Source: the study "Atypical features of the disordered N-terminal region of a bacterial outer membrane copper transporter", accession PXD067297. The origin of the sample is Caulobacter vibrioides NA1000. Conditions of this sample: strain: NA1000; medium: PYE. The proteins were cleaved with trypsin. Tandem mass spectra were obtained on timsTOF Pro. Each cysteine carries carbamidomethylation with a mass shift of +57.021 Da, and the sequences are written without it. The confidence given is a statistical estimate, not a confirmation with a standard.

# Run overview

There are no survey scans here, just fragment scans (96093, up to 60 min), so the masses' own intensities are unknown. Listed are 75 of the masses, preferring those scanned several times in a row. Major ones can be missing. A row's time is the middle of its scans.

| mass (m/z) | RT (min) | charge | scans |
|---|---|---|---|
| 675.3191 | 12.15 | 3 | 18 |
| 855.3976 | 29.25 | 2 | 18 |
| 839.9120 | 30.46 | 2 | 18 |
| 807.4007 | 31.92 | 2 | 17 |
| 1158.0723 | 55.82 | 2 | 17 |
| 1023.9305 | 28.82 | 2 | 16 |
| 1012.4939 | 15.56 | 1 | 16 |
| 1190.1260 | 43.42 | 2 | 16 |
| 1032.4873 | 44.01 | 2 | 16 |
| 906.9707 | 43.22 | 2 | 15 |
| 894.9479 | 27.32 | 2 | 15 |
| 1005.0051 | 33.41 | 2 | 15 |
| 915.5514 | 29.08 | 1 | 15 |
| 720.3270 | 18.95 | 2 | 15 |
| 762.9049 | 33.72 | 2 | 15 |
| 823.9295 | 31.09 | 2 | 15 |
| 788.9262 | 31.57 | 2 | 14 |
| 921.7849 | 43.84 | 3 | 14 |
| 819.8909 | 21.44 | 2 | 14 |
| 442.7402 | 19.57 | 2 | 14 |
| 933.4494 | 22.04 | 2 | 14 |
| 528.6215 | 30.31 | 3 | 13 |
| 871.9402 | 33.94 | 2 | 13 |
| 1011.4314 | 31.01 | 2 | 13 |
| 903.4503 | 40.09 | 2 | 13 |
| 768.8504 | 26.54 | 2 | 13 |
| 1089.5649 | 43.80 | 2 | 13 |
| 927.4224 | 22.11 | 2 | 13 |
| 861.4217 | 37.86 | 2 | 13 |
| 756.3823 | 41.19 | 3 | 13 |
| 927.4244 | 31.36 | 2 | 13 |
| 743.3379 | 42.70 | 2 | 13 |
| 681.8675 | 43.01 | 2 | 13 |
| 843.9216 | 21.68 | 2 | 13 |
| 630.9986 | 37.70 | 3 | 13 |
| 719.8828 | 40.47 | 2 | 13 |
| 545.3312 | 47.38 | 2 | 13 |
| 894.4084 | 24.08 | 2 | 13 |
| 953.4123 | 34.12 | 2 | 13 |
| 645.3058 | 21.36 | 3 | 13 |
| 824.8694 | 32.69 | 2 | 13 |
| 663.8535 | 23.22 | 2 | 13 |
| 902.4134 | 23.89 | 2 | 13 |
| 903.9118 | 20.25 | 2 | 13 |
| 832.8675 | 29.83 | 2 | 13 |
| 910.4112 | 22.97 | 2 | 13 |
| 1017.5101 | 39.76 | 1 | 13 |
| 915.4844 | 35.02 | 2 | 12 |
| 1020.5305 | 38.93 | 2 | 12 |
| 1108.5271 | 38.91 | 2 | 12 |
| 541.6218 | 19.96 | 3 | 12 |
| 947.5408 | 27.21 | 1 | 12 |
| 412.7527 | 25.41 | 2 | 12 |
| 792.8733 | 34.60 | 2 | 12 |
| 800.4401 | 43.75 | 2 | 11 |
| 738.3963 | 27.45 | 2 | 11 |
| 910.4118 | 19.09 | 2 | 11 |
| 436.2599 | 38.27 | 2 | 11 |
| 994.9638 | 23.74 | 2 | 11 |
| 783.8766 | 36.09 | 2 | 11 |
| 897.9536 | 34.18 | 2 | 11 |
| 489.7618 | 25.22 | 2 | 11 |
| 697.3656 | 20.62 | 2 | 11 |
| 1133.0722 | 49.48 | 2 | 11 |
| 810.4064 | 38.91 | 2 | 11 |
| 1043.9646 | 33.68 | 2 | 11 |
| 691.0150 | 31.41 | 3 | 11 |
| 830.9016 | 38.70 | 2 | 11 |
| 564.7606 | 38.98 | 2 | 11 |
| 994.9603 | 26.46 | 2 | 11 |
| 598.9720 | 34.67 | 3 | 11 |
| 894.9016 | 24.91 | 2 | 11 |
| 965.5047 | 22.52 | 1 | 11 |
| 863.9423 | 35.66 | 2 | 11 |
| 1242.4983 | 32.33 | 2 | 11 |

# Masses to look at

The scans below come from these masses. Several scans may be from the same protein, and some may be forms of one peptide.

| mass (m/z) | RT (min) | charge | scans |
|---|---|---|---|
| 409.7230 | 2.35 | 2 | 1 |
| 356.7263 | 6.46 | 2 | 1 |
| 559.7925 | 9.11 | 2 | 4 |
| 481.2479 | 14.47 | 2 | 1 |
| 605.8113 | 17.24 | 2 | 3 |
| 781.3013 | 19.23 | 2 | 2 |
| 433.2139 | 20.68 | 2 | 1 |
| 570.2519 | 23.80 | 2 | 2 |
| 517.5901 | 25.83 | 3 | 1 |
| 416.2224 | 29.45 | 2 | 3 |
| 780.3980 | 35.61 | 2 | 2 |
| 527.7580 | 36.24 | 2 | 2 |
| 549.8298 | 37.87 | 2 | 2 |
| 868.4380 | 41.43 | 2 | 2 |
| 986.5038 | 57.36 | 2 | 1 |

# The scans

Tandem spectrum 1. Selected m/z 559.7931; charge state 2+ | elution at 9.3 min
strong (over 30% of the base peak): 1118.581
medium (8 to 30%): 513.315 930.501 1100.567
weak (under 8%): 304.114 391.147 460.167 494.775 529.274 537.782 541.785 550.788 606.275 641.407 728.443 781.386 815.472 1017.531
Fragment matches:
513.315  y5
641.407  y6
728.443  y7
815.472  y8
930.501  y9
1017.531  y10
304.114  b3
391.147  b4
606.275  b6
460.167  b5-H2O
550.788  p-H2O++
1118.581  p
Best candidate: TSDSSKPLAGR
Conf.: 99%
Runners-up: none
From: Short chain dehydrogenase (CCNA_01728, A0A0H3C836)

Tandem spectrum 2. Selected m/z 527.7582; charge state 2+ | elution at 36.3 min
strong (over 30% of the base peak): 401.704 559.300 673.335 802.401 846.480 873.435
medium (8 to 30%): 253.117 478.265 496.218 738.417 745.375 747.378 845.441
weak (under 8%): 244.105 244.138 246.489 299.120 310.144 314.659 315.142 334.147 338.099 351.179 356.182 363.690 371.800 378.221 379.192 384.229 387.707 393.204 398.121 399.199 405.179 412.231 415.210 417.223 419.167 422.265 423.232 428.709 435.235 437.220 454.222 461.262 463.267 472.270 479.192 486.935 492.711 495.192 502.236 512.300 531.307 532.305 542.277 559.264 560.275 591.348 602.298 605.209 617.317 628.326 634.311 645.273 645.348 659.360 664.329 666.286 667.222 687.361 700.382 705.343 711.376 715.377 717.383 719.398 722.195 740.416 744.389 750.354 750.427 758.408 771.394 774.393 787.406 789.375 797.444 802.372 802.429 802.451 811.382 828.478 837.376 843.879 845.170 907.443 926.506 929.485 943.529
Fragment matches:
253.117  y2
310.144  y3
496.218  y4
811.382  y7
244.138  b2
412.231  b4
559.300  b5
745.375  b6
802.401  b7
401.704  b7++
873.435  b8
437.220  b8++
542.277  b5-NH3
428.709  b8-NH3++
531.307  a5
717.383  a6
845.441  a8
559.264  internal PAFWG
Best candidate: SRPAFWGAY
Conf.: 98%
Runners-up: none
From: Short chain dehydrogenase (CCNA_01728, A0A0H3C836)

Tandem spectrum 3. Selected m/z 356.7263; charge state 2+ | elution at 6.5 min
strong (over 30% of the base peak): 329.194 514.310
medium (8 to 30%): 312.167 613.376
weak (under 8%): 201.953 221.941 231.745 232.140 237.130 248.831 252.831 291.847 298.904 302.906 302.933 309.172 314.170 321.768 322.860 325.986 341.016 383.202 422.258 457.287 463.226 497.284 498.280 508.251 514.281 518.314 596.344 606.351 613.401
Fragment matches:
232.140  y2
329.194  y3
457.287  y4
514.310  y5
613.376  y6
312.167  y3-NH3
497.284  y5-NH3
Best candidate: VVGKPGR
Conf.: 99%
Runners-up: none
From: Chitooligosaccharide deacetylase (CCNA_02688, A0A0H3CB99)

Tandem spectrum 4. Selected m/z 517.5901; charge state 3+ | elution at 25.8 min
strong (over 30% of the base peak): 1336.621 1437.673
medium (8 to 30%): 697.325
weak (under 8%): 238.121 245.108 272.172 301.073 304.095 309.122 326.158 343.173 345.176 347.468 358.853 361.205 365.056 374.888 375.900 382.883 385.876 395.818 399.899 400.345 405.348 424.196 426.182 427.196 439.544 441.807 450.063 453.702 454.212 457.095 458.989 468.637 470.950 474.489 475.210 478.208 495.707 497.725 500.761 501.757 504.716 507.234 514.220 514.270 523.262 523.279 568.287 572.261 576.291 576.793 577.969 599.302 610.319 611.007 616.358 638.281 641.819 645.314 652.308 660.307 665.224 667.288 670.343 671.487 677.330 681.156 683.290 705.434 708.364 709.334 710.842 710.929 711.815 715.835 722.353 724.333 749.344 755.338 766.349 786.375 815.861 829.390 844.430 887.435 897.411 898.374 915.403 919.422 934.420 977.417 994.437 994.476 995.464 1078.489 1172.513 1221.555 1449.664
Fragment matches:
523.262  y4
709.334  y5
766.349  y6
897.411  y7
994.437  y8
497.725  y8++
1336.621  y11
1437.673  y12
660.307  b11++
343.173  y3-NH3
749.344  y6-NH3
977.417  y8-NH3
Best candidate: LTGERPMGWYQGR
Conf.: 99%
Runners-up: none
From: Chitooligosaccharide deacetylase (CCNA_02688, A0A0H3CB99)

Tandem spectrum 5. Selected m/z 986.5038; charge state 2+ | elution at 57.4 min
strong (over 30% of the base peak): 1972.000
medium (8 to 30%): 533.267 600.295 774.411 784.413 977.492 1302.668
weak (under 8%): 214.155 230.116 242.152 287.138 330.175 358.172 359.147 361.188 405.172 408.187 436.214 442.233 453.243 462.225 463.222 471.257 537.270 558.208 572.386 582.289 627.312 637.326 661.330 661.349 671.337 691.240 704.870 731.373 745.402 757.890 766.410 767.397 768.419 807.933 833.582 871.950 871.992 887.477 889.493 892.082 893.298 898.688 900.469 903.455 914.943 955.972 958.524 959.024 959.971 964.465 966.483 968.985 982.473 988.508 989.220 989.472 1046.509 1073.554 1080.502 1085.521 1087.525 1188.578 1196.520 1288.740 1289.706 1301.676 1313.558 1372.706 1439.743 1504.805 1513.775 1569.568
Fragment matches:
361.188  y3
462.225  y4
533.267  y5
661.330  y6
774.411  y7
887.477  y8
958.524  y9
1073.554  y10
1188.578  y11
1301.676  y12
1372.706  y13
807.933  y15++
871.950  y17++
230.116  b2
287.138  b3
358.172  b4
471.257  b5
600.295  b6
671.337  b7
784.413  b8
1085.521  b11
1439.743  b14
453.243  b5-H2O
582.289  b6-H2O
766.410  b8-H2O
767.397  b8-NH3
330.175  a4
977.492  p-H2O++
1972.000  p
242.152  internal GAL
Best candidate: TQGALEALDDAILQATGER
Conf.: 99%
Runners-up: none
From: Short chain dehydrogenase (CCNA_01728, A0A0H3C836)

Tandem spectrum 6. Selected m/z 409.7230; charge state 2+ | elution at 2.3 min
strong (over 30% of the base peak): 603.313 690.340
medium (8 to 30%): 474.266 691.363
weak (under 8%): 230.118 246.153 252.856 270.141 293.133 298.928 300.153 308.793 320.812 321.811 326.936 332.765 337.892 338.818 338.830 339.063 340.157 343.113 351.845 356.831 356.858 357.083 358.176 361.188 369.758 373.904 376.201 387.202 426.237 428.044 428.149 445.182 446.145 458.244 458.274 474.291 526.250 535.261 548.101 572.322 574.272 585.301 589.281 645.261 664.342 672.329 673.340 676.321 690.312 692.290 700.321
Fragment matches:
246.153  y2
474.266  y4
603.313  y5
690.340  y6
358.176  y3-NH3
585.301  y5-H2O
672.329  y6-H2O
426.237  b4-H2O
300.153  internal VEA
Best candidate: KSEVEAR
Conf.: 55%
Runners-up: none
From: Flagellar M-ring protein (fliF, Q04954), if the peptide is right

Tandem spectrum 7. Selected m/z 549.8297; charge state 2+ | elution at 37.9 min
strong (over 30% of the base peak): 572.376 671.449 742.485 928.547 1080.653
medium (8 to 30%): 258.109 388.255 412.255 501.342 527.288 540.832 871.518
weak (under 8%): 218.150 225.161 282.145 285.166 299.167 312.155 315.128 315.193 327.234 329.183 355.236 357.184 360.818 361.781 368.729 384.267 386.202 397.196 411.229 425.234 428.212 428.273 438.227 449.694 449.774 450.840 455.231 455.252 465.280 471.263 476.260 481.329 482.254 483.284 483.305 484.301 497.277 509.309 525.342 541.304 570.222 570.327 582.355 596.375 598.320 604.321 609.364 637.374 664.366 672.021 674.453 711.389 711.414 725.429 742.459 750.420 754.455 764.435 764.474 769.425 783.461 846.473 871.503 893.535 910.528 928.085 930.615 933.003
Fragment matches:
218.150  y2
388.255  y4
501.342  y5
572.376  y6
671.449  y7
742.485  y8
871.518  y9
928.547  y10
428.212  b5
527.288  b6
598.320  b7
711.414  b8
910.528  y10-H2O
750.420  b9-H2O
570.327  a7
540.832  p-H2O++
258.109  internal GEA
355.236  internal AVAL
Best candidate: GIGEAVALGLAK
Conf.: 99%
Runners-up: none
From: Short chain dehydrogenase (CCNA_01728, A0A0H3C836)

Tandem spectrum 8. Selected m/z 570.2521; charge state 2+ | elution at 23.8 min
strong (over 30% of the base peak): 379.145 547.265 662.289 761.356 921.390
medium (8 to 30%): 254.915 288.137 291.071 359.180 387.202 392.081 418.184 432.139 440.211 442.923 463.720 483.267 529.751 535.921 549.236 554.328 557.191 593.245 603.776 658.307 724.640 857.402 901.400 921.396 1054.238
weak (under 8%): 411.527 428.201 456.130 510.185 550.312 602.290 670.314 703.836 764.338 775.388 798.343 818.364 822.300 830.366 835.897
Fragment matches:
547.265  y5
662.289  y6
761.356  y7
921.390  y8
379.145  b3
593.245  b5
818.364  b8
483.267  y5-CH4SO
Best candidate: AFCVDPGAM(+15.99)R
Conf.: 99%
Runners-up: none
From: Short chain dehydrogenase (CCNA_01728, A0A0H3C836)

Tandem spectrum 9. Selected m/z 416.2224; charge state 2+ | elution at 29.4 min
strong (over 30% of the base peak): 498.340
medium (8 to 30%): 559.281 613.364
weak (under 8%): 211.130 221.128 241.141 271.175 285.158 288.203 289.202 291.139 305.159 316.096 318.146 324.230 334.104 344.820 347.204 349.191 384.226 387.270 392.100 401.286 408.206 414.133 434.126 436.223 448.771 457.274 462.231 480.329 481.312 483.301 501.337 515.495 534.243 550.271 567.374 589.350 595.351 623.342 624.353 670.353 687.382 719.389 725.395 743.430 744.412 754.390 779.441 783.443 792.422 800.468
Fragment matches:
288.203  y2
401.286  y3
498.340  y4
613.364  y5
744.412  y6
334.104  b3
271.175  y2-NH3
480.329  y4-H2O
481.312  y4-NH3
595.351  y5-H2O
316.096  b3-H2O
324.230  internal PLL
Best candidate: SMDPLLR
Conf.: 98%
Runners-up: none
From: Short chain dehydrogenase (CCNA_01728, A0A0H3C836)

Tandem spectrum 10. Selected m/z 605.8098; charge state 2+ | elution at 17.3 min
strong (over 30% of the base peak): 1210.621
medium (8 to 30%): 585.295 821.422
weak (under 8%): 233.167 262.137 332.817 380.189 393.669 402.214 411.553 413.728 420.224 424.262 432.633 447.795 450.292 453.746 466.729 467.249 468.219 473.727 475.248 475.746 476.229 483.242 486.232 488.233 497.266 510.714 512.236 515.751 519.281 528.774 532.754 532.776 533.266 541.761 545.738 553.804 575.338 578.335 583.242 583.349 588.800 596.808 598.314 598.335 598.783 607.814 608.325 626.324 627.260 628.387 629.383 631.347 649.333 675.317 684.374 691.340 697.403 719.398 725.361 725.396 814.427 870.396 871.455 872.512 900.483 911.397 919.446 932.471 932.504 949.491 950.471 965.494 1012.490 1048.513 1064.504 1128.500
Fragment matches:
262.137  y2
486.232  y4
585.295  y5
684.374  y6
821.422  y7
950.471  y8
475.746  y8++
626.324  b5
725.396  b6
949.491  b8
475.248  b8++
1064.504  b9
532.754  b9++
468.219  y4-H2O
402.214  y7-H2O++
932.471  y8-H2O
466.729  y8-H2O++
608.325  b5-H2O
233.167  a2
598.335  a5
697.403  a6
596.808  p-H2O++
1210.621  p
380.189  internal LEH
Best candidate: FLEHVVSHDK
Conf.: 90%
Runners-up: none
From: Chitooligosaccharide deacetylase (CCNA_02688, A0A0H3CB99)

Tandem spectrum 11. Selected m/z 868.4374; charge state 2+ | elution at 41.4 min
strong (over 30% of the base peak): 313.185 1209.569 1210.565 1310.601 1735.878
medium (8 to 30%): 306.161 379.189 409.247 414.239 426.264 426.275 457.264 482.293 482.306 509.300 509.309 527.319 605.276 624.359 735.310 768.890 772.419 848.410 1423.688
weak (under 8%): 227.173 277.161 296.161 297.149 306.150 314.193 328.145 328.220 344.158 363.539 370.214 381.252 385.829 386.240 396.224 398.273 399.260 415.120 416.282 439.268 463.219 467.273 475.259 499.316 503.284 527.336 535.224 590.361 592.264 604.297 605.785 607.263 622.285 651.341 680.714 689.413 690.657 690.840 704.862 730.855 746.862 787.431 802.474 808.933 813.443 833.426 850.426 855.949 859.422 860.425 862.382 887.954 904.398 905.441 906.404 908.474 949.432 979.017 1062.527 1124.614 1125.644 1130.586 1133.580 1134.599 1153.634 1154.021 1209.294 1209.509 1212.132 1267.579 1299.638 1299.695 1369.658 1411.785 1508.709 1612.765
Fragment matches:
306.161  y2
535.224  y4
735.310  y6
949.432  y8
1209.569  y10
605.276  y10++
1310.601  y11
1423.688  y12
768.890  y13++
313.185  b3
426.275  b4
527.319  b5
787.431  b7
296.161  b3-NH3
409.247  b4-NH3
509.309  b5-H2O
398.273  a4
859.422  p-H2O++
1735.878  p
463.219  internal TPYT
475.259  internal ITPY
604.297  internal PYTLE
Best candidate: AQLITPYTLEANDMR
Conf.: 99%
Runners-up: none
From: Chitooligosaccharide deacetylase (CCNA_02688, A0A0H3CB99)

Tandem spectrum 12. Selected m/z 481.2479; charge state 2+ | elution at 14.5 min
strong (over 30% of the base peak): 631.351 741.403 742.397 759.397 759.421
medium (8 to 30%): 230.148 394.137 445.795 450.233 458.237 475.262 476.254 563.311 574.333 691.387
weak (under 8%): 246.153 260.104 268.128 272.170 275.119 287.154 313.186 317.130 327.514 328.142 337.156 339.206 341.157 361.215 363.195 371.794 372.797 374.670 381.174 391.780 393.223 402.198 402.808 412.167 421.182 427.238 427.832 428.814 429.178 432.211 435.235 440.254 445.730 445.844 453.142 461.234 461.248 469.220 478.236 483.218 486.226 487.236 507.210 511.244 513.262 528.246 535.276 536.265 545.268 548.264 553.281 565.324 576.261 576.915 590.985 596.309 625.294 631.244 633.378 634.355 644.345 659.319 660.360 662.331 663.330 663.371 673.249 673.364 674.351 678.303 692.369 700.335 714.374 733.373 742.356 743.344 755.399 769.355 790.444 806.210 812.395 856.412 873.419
Fragment matches:
361.215  y3
475.262  y4
574.333  y5
631.351  y6
759.421  y7
445.730  y8++
487.236  b5
458.237  y4-NH3
741.403  y7-H2O
742.397  y7-NH3
873.419  y8-NH3
469.220  b5-H2O
769.355  b8-H2O
317.130  internal MQG
Best candidate: AMQGVNSVR
Conf.: 99%
Runners-up: none
From: Flagellar M-ring protein (fliF, Q04954)

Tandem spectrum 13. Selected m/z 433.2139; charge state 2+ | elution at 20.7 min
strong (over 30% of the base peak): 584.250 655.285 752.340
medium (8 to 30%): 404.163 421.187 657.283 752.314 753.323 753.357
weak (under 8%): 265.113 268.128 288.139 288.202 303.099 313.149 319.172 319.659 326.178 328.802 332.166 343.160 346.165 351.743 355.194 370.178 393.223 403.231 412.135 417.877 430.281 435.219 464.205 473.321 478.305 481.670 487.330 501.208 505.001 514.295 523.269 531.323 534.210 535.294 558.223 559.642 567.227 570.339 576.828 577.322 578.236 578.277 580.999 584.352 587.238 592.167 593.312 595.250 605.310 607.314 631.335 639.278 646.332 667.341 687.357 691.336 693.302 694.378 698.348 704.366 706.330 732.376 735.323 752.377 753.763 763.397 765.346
Fragment matches:
421.187  y3
584.250  y4
655.285  y5
752.340  y6
404.163  y3-NH3
567.227  y4-NH3
735.323  y6-NH3
Best candidate: IPAYMDR
Conf.: 95%
Runners-up: none
From: Metal-dependent hydrolase (CCNA_01897, A0A0H3C7N9)

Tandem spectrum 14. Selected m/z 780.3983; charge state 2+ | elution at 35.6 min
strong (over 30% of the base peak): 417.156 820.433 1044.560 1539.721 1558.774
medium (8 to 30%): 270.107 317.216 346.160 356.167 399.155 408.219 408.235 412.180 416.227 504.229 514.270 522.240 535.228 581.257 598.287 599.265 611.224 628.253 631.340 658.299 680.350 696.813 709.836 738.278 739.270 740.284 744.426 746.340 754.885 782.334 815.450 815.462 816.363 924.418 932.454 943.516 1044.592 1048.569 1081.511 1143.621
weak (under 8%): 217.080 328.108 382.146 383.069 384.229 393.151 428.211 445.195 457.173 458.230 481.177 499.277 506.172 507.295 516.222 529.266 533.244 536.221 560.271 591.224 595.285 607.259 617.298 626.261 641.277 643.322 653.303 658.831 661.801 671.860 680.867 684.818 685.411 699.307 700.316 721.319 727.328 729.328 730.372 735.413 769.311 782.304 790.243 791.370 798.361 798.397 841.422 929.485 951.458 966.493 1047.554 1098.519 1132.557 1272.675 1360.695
Fragment matches:
317.216  y3
631.340  y6
744.426  y7
815.462  y8
408.235  y8++
943.516  y9
1044.560  y10
1143.621  y11
1272.675  y12
680.350  y13++
417.156  b4
516.222  b5
816.363  b8
499.277  y5-NH3
514.270  y10-NH3++
270.107  b3-H2O
399.155  b4-H2O
599.265  b6-H2O
727.328  b7-H2O
798.361  b8-H2O
428.211  internal QALD
Best candidate: EASEVTQALDQAGIK
Conf.: 99%
Runners-up: none
From: Flagellar M-ring protein (fliF, Q04954)

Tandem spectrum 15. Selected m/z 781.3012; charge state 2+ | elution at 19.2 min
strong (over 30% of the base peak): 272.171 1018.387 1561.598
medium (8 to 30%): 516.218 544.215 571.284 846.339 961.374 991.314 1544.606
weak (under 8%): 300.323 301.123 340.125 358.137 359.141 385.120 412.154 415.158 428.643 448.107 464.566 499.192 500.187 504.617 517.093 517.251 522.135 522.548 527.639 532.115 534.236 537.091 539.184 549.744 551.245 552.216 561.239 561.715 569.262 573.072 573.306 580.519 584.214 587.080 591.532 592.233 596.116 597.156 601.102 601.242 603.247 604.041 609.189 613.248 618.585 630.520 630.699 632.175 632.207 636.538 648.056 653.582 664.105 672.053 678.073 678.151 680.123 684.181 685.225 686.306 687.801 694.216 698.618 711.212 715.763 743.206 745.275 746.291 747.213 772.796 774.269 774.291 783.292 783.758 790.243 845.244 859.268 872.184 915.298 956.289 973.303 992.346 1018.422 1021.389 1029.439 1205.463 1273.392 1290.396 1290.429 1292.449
Fragment matches:
272.171  y2
571.284  y5
686.306  y6
846.339  y7
961.374  y8
1018.387  y9
358.137  b4
544.215  b5
601.242  b6
991.314  b9
1290.429  b12
415.158  y7-NH3++
340.125  b4-H2O
584.214  b6-NH3
859.268  b8-NH3
973.303  b9-H2O
1273.392  b12-NH3
516.218  a5
772.796  p-NH3++
1561.598  p
Best candidate: ADGNWGDCDPSDPR
Conf.: 99%
Runners-up: none
From: Metal-dependent hydrolase (CCNA_01897, A0A0H3C7N9)

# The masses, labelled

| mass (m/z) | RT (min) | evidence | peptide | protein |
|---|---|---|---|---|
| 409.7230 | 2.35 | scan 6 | KSEVEAR (uncertain) | fliF, if the peptide is right |
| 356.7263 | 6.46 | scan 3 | VVGKPGR | Chitooligosaccharide deacetylase (A0A0H3CB99) |
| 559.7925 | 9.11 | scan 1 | TSDSSKPLAGR | Short chain dehydrogenase (A0A0H3C836) |
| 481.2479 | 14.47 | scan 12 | AMQGVNSVR | fliF |
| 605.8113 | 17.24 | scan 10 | FLEHVVSHDK | Chitooligosaccharide deacetylase (A0A0H3CB99) |
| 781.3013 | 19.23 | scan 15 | ADGNWGDCDPSDPR | Metal-dependent hydrolase (A0A0H3C7N9) |
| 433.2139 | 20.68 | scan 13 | IPAYMDR | Metal-dependent hydrolase (A0A0H3C7N9) |
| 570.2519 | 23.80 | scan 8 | AFCVDPGAM(+15.99)R | Short chain dehydrogenase (A0A0H3C836) |
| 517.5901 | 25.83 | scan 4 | LTGERPMGWYQGR | Chitooligosaccharide deacetylase (A0A0H3CB99) |
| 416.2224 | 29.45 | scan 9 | SMDPLLR | Short chain dehydrogenase (A0A0H3C836) |
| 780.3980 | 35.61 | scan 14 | EASEVTQALDQAGIK | fliF |
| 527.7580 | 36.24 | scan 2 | SRPAFWGAY | Short chain dehydrogenase (A0A0H3C836) |
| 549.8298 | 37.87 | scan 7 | GIGEAVALGLAK | Short chain dehydrogenase (A0A0H3C836) |
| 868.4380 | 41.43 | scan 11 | AQLITPYTLEANDMR | Chitooligosaccharide deacetylase (A0A0H3CB99) |
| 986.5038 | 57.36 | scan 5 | TQGALEALDDAILQATGER | Short chain dehydrogenase (A0A0H3C836) |

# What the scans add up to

- Scans 1, 2, 5, 7, 8 and 9: 6 peptides of Short chain dehydrogenase (CCNA_01728, A0A0H3C836). These scans cover residues 2-12, 22-33, 44-62, 131-137, 154-162 and 187-196 of its 251 residues.
- Scans 3, 4, 10 and 11: 4 peptides of Chitooligosaccharide deacetylase (CCNA_02688, A0A0H3CB99). These scans cover residues 153-165, 201-215, 258-264 and 271-280 of its 304 residues.
- Scans 12 and 14: 2 peptides of Flagellar M-ring protein (fliF, Q04954). These scans cover residues 35-49 and 120-128 of its 536 residues. Scan 6 may belong here too.
- Scans 13 and 15: 2 peptides of Metal-dependent hydrolase (CCNA_01897, A0A0H3C7N9). These scans cover residues 21-34 and 108-114 of its 268 residues.